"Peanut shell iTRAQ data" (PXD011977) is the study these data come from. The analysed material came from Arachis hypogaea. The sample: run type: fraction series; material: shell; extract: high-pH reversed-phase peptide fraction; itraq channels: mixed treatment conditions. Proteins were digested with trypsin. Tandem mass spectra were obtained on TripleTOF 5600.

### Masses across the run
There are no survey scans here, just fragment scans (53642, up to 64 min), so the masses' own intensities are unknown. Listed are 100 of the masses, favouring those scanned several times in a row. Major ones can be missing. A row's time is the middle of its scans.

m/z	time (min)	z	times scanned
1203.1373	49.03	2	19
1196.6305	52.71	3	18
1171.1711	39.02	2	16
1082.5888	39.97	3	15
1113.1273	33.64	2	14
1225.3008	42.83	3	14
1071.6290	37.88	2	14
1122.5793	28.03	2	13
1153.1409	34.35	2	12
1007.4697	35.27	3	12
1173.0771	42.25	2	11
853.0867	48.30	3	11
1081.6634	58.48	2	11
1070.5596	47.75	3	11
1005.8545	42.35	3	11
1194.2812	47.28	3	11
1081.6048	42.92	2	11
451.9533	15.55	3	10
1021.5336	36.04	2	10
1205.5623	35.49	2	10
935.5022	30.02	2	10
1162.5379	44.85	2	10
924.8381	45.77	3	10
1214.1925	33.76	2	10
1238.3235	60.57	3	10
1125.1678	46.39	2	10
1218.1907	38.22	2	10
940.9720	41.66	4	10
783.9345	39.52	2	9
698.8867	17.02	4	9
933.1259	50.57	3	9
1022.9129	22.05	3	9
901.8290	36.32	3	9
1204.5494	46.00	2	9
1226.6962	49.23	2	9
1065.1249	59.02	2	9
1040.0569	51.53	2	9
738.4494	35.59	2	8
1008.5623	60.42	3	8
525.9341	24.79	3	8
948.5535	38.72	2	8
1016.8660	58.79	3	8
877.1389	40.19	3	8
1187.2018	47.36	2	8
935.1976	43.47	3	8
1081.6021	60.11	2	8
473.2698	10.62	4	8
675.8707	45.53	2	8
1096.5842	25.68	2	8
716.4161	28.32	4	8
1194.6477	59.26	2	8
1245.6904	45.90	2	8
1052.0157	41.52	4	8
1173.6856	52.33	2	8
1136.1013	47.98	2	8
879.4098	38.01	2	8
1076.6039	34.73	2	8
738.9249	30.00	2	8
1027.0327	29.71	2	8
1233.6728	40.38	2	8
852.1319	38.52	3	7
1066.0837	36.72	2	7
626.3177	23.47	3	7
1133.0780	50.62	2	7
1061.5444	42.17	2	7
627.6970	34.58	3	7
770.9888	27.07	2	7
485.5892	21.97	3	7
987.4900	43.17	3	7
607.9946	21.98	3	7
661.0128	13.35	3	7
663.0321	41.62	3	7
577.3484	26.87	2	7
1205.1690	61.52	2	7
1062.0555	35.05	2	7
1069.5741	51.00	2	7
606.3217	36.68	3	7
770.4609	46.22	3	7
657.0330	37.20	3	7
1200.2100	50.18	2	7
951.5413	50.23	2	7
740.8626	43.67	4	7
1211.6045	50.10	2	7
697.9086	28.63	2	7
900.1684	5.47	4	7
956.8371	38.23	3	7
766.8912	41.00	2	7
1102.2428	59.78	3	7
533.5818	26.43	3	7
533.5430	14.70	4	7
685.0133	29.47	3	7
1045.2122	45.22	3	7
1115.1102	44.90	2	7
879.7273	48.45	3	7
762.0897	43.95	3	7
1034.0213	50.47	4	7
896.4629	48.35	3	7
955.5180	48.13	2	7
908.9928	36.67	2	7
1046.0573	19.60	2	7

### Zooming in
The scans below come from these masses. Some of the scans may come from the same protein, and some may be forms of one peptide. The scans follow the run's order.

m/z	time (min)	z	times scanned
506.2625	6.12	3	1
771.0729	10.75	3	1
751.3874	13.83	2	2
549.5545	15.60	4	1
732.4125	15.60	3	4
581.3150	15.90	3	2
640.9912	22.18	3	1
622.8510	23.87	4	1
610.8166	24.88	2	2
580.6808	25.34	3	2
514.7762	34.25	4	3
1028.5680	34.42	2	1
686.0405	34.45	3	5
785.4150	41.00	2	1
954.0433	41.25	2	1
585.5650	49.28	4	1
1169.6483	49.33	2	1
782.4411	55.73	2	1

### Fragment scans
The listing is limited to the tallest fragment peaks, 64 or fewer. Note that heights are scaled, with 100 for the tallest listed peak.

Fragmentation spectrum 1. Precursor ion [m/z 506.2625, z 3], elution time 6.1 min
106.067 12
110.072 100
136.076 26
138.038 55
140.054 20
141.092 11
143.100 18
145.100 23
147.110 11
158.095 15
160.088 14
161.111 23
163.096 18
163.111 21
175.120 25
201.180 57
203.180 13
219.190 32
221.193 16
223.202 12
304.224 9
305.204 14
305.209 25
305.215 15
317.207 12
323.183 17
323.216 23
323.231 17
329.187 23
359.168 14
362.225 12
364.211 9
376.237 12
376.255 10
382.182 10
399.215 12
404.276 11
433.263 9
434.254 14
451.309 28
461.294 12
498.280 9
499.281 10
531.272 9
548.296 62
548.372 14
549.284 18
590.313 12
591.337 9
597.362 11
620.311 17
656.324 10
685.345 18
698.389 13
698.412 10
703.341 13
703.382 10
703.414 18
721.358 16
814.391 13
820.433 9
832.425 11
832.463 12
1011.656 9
ID: (itraq8)-QDHELTLNSR
Certainty: 0.60
Alternatives: n/a
Protein: mannosyl-glycoprotein endo-beta-N-acetylglucosaminidase (Ahy_A07g031812, A0A445C513), if the peptide is right
Peak identities: 175.120 y1 +R, 703.414 y6, 832.463 y7 +E, 433.263 b1 +(itraq8)-Q, 548.296 b2 +D, 685.345 b3 +H, 814.391 b4 +E, 158.095 y1-NH3, 359.168 y3-NH3, 531.272 b2-NH3, 110.072 immonium H, 305.209 intact tag

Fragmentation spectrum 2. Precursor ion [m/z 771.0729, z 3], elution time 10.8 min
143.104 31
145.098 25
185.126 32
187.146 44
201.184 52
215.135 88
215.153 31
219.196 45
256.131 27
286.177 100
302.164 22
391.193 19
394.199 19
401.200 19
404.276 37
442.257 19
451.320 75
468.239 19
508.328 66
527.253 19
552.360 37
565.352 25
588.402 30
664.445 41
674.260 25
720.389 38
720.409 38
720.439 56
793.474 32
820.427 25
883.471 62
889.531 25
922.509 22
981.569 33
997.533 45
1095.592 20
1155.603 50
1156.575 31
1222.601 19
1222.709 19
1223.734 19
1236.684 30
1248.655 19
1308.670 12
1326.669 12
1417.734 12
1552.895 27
ID: (itraq8)-VLAQENQENSTEVNK(itraq8)
Certainty: 0.99
Alternatives: n/a
Protein: RRM domain-containing protein (Ahy_B03g067587, A0A445A776)
Peak identities: 451.320 y1 +K(itraq8), 565.352 y2 +N, 793.474 y4 +EV, 981.569 y6 +ST, 1095.592 y7 +N, 404.276 b1 +(itraq8)-V, 588.402 b3 +LA, 1417.734 b10

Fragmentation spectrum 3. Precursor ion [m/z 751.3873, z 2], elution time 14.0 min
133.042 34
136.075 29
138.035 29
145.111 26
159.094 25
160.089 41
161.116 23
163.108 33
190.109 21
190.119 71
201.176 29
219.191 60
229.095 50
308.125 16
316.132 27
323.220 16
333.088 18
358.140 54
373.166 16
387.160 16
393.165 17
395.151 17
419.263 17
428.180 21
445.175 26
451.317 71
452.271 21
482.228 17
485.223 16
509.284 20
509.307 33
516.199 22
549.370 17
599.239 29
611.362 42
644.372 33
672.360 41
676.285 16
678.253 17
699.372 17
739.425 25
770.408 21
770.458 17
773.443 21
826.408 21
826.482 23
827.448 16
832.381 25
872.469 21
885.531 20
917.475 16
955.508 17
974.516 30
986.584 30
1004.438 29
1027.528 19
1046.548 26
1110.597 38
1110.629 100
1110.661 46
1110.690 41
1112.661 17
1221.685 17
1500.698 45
ID: no reliable match

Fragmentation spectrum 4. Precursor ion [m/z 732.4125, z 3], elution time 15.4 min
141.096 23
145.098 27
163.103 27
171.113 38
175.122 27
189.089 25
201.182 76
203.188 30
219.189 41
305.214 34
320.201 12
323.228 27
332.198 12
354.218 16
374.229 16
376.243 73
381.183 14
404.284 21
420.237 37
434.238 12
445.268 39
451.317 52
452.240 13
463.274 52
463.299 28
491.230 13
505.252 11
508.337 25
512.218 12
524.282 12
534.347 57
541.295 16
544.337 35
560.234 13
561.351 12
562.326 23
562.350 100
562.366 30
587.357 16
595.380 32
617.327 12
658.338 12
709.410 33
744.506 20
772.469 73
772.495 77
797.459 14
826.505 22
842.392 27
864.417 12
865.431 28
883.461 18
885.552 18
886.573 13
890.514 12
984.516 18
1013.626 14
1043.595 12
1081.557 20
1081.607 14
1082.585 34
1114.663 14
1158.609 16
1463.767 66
ID: (itraq8)-ASVPLIQTPTSSNSGK(itraq8)
Certainty: 0.99
Alternatives: n/a
Protein: mannosyl-glycoprotein endo-beta-N-acetylglucosaminidase (Ahy_A07g031812, A0A445C513)
Peak identities: 451.317 y1 +K(itraq8), 508.337 y2 +G, 595.380 y3 +S, 709.410 y4 +N, 984.516 y7 +TSS, 541.295 y8^2 +P, 376.243 b1 +(itraq8)-A, 463.274 b2 +S, 562.350 b3 +V, 772.495 b5 +PL, 1013.626 b7 +IQ, 1114.663 b8 +T, 445.268 b2-H2O, 544.337 b3-H2O, 534.347 a3, 305.214 intact tag

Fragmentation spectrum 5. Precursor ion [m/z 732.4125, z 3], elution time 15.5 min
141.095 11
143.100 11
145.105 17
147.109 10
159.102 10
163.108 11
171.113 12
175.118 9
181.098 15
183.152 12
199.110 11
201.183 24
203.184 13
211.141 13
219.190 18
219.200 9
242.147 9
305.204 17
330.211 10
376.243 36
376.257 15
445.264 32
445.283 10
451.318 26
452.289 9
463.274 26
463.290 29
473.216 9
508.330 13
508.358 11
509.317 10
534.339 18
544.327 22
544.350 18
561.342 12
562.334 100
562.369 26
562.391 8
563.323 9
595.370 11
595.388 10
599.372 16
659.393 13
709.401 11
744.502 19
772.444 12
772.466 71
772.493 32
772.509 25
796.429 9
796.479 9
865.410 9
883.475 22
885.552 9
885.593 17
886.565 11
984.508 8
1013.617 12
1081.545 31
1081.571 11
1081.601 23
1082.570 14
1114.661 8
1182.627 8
Same precursor as scan 4 and at about the same time. Shared peaks include that scan's b5, b7, b8, y1, y2, y3, y4 and y7.
ID: (itraq8)-ASVPLIQTPTSSNSGK(itraq8)
Certainty: 0.99
Alternatives: n/a
Protein: mannosyl-glycoprotein endo-beta-N-acetylglucosaminidase (Ahy_A07g031812, A0A445C513)
Peak identities: 451.318 y1 +K(itraq8), 508.330 y2 +G, 595.370 y3 +S, 709.401 y4 +N, 796.429 y5 +S, 883.475 y6 +S, 984.508 y7 +T, 1081.571 y8 +P, 1182.627 y9 +T, 376.243 b1 +(itraq8)-A, 463.290 b2 +S, 562.334 b3 +V, 659.393 b4 +P, 772.493 b5 +L, 885.552 b6 +I, 1013.617 b7 +Q, 1114.661 b8 +T, 445.264 b2-H2O, 544.350 b3-H2O, 1082.570 y8 isotope

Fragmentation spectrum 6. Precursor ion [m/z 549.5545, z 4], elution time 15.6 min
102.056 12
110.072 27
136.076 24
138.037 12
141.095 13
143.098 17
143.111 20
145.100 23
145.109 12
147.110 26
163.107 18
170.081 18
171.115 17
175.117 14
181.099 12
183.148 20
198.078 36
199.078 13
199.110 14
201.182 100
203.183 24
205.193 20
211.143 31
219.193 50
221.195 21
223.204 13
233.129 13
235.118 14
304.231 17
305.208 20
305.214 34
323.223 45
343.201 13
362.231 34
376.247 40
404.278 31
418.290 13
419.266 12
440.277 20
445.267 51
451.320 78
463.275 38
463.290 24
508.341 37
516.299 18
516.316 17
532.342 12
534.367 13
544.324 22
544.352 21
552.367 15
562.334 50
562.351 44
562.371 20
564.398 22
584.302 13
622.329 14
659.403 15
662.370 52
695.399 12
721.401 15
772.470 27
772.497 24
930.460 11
The same neutral mass as scan 4, at another charge and at about the same time. Recurring here: scan 4's b1, b2, b3, b5, y1 and y2.
ID: (itraq8)-ASVPLIQTPTSSNSGK(itraq8)
Certainty: 0.90
Alternatives: n/a
Protein: mannosyl-glycoprotein endo-beta-N-acetylglucosaminidase (Ahy_A07g031812, A0A445C513)
Peak identities: 451.320 y1 +K(itraq8), 508.341 y2 +G, 376.247 b1 +(itraq8)-A, 463.275 b2 +S, 562.351 b3 +V, 659.403 b4 +P, 772.497 b5 +L, 445.267 b2-H2O, 343.201 internal-IQT, 305.214 intact tag

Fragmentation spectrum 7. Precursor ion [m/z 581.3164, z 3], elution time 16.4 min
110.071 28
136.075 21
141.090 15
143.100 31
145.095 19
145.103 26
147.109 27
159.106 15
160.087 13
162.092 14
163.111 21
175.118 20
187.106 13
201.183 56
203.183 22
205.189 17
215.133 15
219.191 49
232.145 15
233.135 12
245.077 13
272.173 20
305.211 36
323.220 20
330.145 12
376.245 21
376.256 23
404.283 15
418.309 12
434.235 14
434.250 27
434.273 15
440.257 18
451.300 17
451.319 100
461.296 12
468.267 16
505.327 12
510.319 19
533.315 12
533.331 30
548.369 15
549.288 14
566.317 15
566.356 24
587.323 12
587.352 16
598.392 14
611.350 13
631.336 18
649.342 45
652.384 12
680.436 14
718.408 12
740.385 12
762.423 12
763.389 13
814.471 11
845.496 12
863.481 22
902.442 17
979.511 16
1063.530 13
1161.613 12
ID: (itraq8)-ENTLTAEIDK(itraq8)
Certainty: 0.99
Alternatives: n/a
Protein: SMC hinge domain-containing protein (Ahy_A07g031603, A0A445C4E2)
Peak identities: 451.319 y1 +K(itraq8), 566.356 y2 +D, 440.257 y5^2 +AEI, 434.250 b1 +(itraq8)-E, 649.342 b3 +NT, 762.423 b4 +L, 863.481 b5 +T, 631.336 b3-H2O, 305.211 intact tag

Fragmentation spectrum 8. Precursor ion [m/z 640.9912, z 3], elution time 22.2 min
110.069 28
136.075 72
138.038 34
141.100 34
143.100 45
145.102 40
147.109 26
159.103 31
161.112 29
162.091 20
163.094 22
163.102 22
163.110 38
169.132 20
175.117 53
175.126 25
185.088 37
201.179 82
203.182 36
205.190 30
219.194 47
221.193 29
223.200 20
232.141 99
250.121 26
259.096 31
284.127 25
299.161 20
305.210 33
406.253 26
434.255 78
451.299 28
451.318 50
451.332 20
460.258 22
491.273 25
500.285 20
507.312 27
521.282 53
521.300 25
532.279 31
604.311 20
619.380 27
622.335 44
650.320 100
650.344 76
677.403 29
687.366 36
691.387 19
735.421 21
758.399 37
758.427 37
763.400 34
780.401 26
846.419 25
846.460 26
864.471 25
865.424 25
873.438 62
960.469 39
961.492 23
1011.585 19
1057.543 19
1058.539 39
ID: (itraq8)-ESELTPSN(deam)ANILDGR
Certainty: 0.98
Alternatives: n/a
Protein: peptidylprolyl isomerase (Ahy_B05g075808, A0A444Z235)
Peak identities: 175.117 y1 +R, 232.141 y2 +G, 460.258 y4 +LD, 687.366 y6 +NI, 758.427 y7 +A, 873.438 y8 +N(deam), 960.469 y9 +S, 1057.543 y10 +P, 434.255 b1 +(itraq8)-E, 521.282 b2 +S, 650.320 b3 +E, 763.400 b4 +L, 864.471 b5 +T, 846.460 b5-H2O, 406.253 a1, 622.335 a3, 735.421 a4, 305.210 intact tag

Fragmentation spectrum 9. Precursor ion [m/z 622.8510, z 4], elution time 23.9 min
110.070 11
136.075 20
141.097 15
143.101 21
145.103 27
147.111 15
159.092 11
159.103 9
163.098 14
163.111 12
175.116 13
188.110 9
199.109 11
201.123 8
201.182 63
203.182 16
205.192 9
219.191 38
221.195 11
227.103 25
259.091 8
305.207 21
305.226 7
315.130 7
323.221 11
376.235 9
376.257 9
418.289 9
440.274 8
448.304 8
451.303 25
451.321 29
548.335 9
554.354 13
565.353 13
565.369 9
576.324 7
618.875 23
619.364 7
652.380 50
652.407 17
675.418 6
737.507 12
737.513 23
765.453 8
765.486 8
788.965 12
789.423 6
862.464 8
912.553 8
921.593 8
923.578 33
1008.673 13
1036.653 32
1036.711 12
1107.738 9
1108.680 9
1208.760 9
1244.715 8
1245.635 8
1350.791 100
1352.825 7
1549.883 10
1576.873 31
ID: (itraq8)-K(itraq8)WLAENPEFLSNK(itraq8)
Certainty: 0.99
Alternatives: n/a
Protein: Serine carboxypeptidase-like (Ahy_A02g007121, A0A445EBI8)
Peak identities: 451.321 y1 +K(itraq8), 565.369 y2 +N, 765.486 y4 +LS, 912.553 y5 +F, 737.513 b1 +(itraq8)-K(itraq8), 923.578 b2 +W, 554.354 b4^2 +LA, 618.875 b5^2 +E, 1350.791 b6 +N, 1576.873 b8 +PE, 788.965 b8^2, 548.335 y2-NH3, 1008.673 a3, 1244.715 p^2, 315.130 internal-AEN, 159.092 immonium W

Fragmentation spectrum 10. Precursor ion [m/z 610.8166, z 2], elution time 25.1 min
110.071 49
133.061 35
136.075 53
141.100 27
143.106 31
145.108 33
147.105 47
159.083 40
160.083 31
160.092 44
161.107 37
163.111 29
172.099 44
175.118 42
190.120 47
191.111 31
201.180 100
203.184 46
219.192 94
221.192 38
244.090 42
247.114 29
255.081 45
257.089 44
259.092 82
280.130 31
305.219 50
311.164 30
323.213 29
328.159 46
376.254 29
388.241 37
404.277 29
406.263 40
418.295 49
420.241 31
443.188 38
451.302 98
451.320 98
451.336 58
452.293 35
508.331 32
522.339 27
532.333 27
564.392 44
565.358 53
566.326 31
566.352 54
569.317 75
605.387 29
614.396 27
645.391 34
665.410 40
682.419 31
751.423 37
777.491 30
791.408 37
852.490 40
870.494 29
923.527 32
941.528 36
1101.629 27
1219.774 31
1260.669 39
ID: (itraq8)-TYLSTAFN
Certainty: 0.99
Alternatives: n/a
Protein: Jasmonic acid-amido synthetase JAR1 (Ahy_B06g081426, A0A444YKZ9)
Peak identities: 133.061 y1 +N, 280.130 y2 +F, 406.263 b1 +(itraq8)-T, 569.317 b2 +Y, 682.419 b3 +L, 870.494 b5 +ST, 941.528 b6 +A, 751.423 b4-H2O, 852.490 b5-H2O, 923.527 b6-H2O, 136.075 immonium Y

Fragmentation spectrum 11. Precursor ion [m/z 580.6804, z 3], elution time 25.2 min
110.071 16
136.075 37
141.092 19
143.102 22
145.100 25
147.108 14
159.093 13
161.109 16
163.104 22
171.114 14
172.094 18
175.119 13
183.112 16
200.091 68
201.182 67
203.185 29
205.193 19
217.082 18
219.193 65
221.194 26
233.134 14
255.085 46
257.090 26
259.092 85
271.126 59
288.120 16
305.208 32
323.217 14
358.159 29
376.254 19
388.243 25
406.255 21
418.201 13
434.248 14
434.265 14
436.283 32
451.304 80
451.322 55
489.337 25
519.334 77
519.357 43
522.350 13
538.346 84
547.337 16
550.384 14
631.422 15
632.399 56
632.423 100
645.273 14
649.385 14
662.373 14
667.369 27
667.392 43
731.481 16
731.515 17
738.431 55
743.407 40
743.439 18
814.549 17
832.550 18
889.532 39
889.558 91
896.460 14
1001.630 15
ID: (itraq8)-TLIVTGLAESK(itraq8)
Certainty: 0.99
Alternatives: n/a
Protein: peptidylprolyl isomerase (Ahy_B05g075808, A0A444Z235)
Peak identities: 451.322 y1 +K(itraq8), 538.346 y2 +S, 667.392 y3 +E, 738.431 y4 +A, 406.255 b1 +(itraq8)-T, 632.423 b3 +LI, 832.550 b5 +VT, 889.558 b6 +G, 649.385 y3-H2O, 814.549 b5-H2O, 288.120 internal-AES

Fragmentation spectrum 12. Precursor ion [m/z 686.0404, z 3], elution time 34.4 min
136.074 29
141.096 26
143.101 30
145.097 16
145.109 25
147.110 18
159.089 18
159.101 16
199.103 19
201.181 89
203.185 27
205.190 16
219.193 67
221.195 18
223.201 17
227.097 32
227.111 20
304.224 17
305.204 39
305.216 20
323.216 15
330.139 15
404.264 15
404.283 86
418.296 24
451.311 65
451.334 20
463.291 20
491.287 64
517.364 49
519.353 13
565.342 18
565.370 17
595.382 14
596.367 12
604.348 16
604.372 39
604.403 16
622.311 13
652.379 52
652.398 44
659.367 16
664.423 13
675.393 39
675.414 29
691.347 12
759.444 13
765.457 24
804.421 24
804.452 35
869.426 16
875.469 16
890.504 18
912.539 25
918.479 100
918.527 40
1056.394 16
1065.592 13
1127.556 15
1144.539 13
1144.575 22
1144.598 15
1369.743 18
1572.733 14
Compared with scan 9, this peptide measures about 432.28 Da lighter. Recurring here: scan 9's y1, y2 and y5. Moved by the same mass: that scan's b8 to 1144.598 (b7 here).
ID: (itraq8)-WLAENPEFLSNK(itraq8)
Certainty: 0.99
Alternatives: n/a
Protein: Serine carboxypeptidase-like (Ahy_A02g007121, A0A445EBI8)
Peak identities: 451.311 y1 +K(itraq8), 565.370 y2 +N, 652.398 y3 +S, 912.539 y5 +FL, 491.287 b1 +(itraq8)-W, 604.372 b2 +L, 675.414 b3 +A, 804.452 b4 +E, 1144.598 b7 +NPE, 1127.556 b7-NH3, 463.291 a1, 159.089 immonium W

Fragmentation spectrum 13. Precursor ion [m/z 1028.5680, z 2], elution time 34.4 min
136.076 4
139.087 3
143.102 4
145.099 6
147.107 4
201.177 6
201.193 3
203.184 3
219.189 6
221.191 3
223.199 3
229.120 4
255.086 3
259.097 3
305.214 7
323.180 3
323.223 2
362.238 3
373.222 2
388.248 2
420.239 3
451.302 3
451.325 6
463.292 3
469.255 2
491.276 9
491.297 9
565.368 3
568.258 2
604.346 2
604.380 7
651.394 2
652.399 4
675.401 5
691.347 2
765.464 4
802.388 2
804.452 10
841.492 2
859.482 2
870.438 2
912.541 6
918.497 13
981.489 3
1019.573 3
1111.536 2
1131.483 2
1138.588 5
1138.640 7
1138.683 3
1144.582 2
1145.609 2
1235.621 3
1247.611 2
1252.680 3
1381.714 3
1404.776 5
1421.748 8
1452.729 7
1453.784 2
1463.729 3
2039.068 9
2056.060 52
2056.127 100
The same neutral mass as scan 12, at another charge and at about the same time. Shared peaks include that scan's b1, b2, b3, b4, b7, y2, y3 and y5.
ID: (itraq8)-WLAENPEFLSNK(itraq8)
Certainty: 0.99
Alternatives: n/a
Protein: Serine carboxypeptidase-like (Ahy_A02g007121, A0A445EBI8)
Peak identities: 451.325 y1 +K(itraq8), 565.368 y2 +N, 652.399 y3 +S, 765.464 y4 +L, 912.541 y5 +F, 1138.640 y7 +PE, 1252.680 y8 +N, 1381.714 y9 +E, 491.297 b1 +(itraq8)-W, 604.380 b2 +L, 675.401 b3 +A, 804.452 b4 +E, 918.497 b5 +N, 1144.582 b7 +PE, 463.292 a1, 1019.573 p-H2O^2, 2056.127 p, 305.214 intact tag

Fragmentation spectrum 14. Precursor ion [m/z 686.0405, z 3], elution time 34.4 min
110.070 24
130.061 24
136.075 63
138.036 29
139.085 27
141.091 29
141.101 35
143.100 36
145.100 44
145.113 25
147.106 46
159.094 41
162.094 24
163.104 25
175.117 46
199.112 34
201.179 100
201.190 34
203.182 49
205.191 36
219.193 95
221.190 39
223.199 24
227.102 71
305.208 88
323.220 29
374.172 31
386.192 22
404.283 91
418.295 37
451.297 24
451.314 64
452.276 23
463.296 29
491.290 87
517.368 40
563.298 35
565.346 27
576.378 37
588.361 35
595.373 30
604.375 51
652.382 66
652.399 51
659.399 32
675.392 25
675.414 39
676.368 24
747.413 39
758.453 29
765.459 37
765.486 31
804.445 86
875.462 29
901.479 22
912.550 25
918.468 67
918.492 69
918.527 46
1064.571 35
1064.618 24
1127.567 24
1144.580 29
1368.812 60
Same precursor as scan 12 and at about the same time. Recurring here: that scan's b1, b2, b3, b4, b7, y1, y3 and y5.
ID: (itraq8)-WLAENPEFLSNK(itraq8)
Certainty: 0.99
Alternatives: n/a
Protein: Serine carboxypeptidase-like (Ahy_A02g007121, A0A445EBI8)
Peak identities: 451.314 y1 +K(itraq8), 652.399 y3 +SN, 765.486 y4 +L, 912.550 y5 +F, 491.290 b1 +(itraq8)-W, 604.375 b2 +L, 675.414 b3 +A, 804.445 b4 +E, 918.492 b5 +N, 1144.580 b7 +PE, 901.479 b5-NH3, 1127.567 b7-NH3, 463.296 a1, 576.378 a2, 374.172 internal-PEF, 159.094 immonium W

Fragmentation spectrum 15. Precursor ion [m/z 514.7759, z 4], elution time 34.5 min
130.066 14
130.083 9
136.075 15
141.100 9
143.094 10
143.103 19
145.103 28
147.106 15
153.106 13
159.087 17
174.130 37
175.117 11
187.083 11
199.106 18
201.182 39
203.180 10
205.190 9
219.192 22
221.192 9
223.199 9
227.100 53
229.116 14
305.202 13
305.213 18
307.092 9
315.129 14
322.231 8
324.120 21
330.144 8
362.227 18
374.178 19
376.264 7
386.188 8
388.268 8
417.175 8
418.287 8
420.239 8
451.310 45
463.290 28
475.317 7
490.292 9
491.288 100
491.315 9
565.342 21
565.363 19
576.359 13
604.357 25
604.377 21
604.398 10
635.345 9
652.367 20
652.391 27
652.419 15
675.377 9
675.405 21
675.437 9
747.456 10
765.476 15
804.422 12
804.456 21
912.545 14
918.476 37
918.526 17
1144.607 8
The same neutral mass as scan 12, at another charge and at about the same time. Shared peaks include that scan's b2, b3, b4, b7, y1, y2, y3 and y5.
ID: (itraq8)-WLAENPEFLSNK(itraq8)
Certainty: 0.99
Alternatives: n/a
Protein: Serine carboxypeptidase-like (Ahy_A02g007121, A0A445EBI8)
Peak identities: 451.310 y1 +K(itraq8), 565.363 y2 +N, 652.391 y3 +S, 765.476 y4 +L, 912.545 y5 +F, 491.288 b1 +(itraq8)-W, 604.377 b2 +L, 675.405 b3 +A, 804.456 b4 +E, 1144.607 b7 +NPE, 747.456 y4-H2O, 463.290 a1, 315.129 internal-AEN, 305.213 intact tag

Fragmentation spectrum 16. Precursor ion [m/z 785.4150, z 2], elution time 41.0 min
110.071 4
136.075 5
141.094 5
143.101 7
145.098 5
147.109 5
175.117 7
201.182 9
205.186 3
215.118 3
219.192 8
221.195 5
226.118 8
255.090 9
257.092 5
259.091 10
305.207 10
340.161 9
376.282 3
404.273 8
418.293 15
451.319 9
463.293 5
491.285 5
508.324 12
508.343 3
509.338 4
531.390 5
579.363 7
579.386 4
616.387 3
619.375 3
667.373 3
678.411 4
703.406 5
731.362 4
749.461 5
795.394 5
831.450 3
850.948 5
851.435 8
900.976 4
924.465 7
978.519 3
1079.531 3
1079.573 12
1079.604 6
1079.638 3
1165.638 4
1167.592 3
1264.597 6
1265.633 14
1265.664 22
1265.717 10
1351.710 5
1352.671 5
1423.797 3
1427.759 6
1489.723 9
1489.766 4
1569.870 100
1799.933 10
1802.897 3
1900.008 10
ID: (itraq8)-WTFQSALGSLR
Certainty: 0.90
Alternatives: n/a
Protein: GPI transamidase component PIG-T (Ahy_B09g095703, A0A444XFQ6)
Peak identities: 175.117 y1 +R, 703.406 y7, 831.450 y8 +Q, 978.519 y9 +F, 1079.573 y10 +T, 491.285 b1 +(itraq8)-W, 1265.633 b9-NH3, 463.293 a1, 305.207 intact tag

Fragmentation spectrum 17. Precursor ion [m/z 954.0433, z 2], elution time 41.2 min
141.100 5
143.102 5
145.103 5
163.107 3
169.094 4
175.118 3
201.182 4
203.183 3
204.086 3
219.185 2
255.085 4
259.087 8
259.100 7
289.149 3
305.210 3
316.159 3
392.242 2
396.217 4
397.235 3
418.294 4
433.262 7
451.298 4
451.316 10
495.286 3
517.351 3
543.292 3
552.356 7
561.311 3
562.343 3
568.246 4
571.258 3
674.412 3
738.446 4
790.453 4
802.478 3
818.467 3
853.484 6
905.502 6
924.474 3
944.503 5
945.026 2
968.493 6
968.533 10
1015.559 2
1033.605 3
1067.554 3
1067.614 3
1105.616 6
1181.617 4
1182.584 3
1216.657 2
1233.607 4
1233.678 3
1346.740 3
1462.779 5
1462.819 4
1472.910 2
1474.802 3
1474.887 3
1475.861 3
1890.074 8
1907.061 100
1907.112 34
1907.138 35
ID: (itraq8)-QQLQSISASLASLTR
Certainty: 0.90
Alternatives: n/a
Protein: phosphoenolpyruvate carboxykinase (ATP) (Ahy_Scaffold1g107451, A0A444WVY4)
Peak identities: 175.118 y1 +R, 818.467 y8, 905.502 y9 +S, 1105.616 y11 +SI, 1233.678 y12 +Q, 1474.802 y14 +QL, 674.412 b3 +(itraq8)-QQL, 802.478 b4 +Q, 1216.657 y12-NH3, 945.026 p-H2O^2, 305.210 intact tag

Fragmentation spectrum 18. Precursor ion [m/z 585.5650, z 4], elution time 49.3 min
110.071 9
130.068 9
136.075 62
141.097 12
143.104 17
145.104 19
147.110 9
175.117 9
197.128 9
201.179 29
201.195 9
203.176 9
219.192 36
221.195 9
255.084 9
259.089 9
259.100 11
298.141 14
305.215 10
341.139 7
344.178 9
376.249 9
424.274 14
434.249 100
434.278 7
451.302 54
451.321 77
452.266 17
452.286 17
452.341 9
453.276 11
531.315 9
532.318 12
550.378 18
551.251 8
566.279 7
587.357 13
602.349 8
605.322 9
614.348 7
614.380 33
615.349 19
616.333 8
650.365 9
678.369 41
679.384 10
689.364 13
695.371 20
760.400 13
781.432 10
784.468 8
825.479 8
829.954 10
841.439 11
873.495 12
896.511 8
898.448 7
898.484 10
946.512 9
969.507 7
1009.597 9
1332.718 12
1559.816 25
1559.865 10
ID: (itraq8)-EPFYGATLEELGLYK(itraq8) picked at isotope +1
Certainty: 0.99
Alternatives: n/a
Protein: peptidylprolyl isomerase (Ahy_B05g075808, A0A444Z235)
Peak identities: 451.321 y1 +K(itraq8), 614.380 y2 +Y, 434.249 b1 +(itraq8)-E, 531.315 b2 +P, 678.369 b3 +F, 841.439 b4 +Y, 898.448 b5 +G, 969.507 b6 +A, 1009.597 y6-NH3, 136.075 immonium Y, 532.318 b2 isotope

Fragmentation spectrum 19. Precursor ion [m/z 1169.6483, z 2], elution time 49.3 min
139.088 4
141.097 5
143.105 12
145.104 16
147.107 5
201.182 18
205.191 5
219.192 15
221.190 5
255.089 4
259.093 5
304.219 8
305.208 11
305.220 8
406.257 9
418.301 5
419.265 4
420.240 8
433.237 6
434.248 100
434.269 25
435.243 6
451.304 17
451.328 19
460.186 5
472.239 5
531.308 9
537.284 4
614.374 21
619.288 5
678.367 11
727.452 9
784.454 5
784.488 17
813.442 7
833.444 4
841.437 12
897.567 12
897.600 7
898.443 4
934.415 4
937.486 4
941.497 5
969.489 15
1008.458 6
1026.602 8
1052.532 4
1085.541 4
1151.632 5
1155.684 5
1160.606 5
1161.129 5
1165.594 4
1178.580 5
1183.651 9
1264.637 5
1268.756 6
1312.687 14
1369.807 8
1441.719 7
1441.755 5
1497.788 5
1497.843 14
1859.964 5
ID: (itraq8)-EPFYGATLEELGLYK(itraq8)
Certainty: 0.99
Alternatives: n/a
Protein: peptidylprolyl isomerase (Ahy_B05g075808, A0A444Z235)
Peak identities: 614.374 y2 +YK(itraq8), 727.452 y3 +L, 784.488 y4 +G, 897.567 y5 +L, 1026.602 y6 +E, 1268.756 y8 +LE, 1369.807 y9 +T, 1497.843 y11 +GA, 434.248 b1 +(itraq8)-E, 531.308 b2 +P, 678.367 b3 +F, 841.437 b4 +Y, 969.489 b6 +GA, 1183.651 b8 +TL, 1312.687 b9 +E, 1441.719 b10 +E, 1052.532 b7-H2O, 406.257 a1, 813.442 a4, 941.497 a6, 1161.129 p-NH3^2, 259.093 internal-EE

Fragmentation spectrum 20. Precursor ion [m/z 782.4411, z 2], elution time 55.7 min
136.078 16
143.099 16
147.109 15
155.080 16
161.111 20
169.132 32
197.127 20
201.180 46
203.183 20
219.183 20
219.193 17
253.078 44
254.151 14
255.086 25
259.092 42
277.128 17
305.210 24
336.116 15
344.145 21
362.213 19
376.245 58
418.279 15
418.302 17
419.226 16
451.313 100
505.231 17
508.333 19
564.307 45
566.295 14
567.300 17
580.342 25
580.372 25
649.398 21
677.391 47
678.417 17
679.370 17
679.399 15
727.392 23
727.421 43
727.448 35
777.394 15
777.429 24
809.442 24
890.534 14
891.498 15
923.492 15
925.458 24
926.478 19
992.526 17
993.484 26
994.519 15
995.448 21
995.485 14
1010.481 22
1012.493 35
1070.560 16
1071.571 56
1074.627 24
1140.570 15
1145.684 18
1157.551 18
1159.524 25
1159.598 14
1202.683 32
ID: (itraq8)-LTEEILAAGPVF
Certainty: 0.90
Alternatives: n/a
Protein: phosphoenolpyruvate carboxykinase (ATP) (Ahy_Scaffold1g107451, A0A444WVY4)
Peak identities: 362.213 y3 +PVF, 419.226 y4 +G, 418.302 b1 +(itraq8)-L, 777.429 b4 +TEE, 1074.627 b7 +ILA, 1145.684 b8 +A, 1202.683 b9 +G, 305.210 intact tag

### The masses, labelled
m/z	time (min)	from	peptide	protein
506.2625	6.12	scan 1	(itraq8)-QDHELTLNSR (uncertain)	mannosyl-glycoprotein endo-beta-N-acetylglucosaminidase (A0A445C513), if the peptide is right
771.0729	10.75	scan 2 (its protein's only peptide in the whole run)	(itraq8)-VLAQENQENSTEVNK(itraq8)	RRM domain-containing protein (A0A445A776) (rests on one peptide)
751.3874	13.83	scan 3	unknown	-
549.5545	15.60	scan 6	(itraq8)-ASVPLIQTPTSSNSGK(itraq8)	mannosyl-glycoprotein endo-beta-N-acetylglucosaminidase (A0A445C513)
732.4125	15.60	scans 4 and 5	(itraq8)-ASVPLIQTPTSSNSGK(itraq8)	mannosyl-glycoprotein endo-beta-N-acetylglucosaminidase (A0A445C513)
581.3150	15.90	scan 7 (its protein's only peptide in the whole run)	(itraq8)-ENTLTAEIDK(itraq8)	SMC hinge domain-containing protein (A0A445C4E2) (rests on one peptide)
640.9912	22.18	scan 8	(itraq8)-ESELTPSN(deam)ANILDGR	peptidylprolyl isomerase (A0A444Z235)
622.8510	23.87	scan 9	(itraq8)-K(itraq8)WLAENPEFLSNK(itraq8)	Serine carboxypeptidase-like (A0A445EBI8)
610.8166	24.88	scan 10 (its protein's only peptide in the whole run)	(itraq8)-TYLSTAFN	Jasmonic acid-amido synthetase JAR1 (A0A444YKZ9) (rests on one peptide)
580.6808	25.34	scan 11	(itraq8)-TLIVTGLAESK(itraq8)	peptidylprolyl isomerase (A0A444Z235)
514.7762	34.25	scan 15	(itraq8)-WLAENPEFLSNK(itraq8)	Serine carboxypeptidase-like (A0A445EBI8)
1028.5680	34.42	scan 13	(itraq8)-WLAENPEFLSNK(itraq8)	Serine carboxypeptidase-like (A0A445EBI8)
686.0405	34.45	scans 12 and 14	(itraq8)-WLAENPEFLSNK(itraq8)	Serine carboxypeptidase-like (A0A445EBI8)
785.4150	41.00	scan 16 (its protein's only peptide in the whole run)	(itraq8)-WTFQSALGSLR	GPI transamidase component PIG-T (A0A444XFQ6) (rests on one peptide)
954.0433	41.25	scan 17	(itraq8)-QQLQSISASLASLTR	phosphoenolpyruvate carboxykinase (ATP) (A0A444WVY4)
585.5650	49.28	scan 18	(itraq8)-EPFYGATLEELGLYK(itraq8) picked at isotope +1	peptidylprolyl isomerase (A0A444Z235)
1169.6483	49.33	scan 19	(itraq8)-EPFYGATLEELGLYK(itraq8)	peptidylprolyl isomerase (A0A444Z235)
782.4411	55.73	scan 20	(itraq8)-LTEEILAAGPVF	phosphoenolpyruvate carboxykinase (ATP) (A0A444WVY4)

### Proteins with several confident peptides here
- Scans 8, 11, 18 and 19: 3 peptides of peptidylprolyl isomerase (Ahy_B05g075808, A0A444Z235). These scans cover residues 225-235, 430-444 and 479-493 of its 537 residues.
- Scans 9, 12, 13, 14 and 15: 2 peptides of Serine carboxypeptidase-like (Ahy_A02g007121, A0A445EBI8). These scans cover residues 166-178 of its 469 residues.
- Scans 17 and 20: 2 peptides of phosphoenolpyruvate carboxykinase (ATP) (Ahy_Scaffold1g107451, A0A444WVY4). These scans cover residues 82-96 and 665-676 of its 676 residues.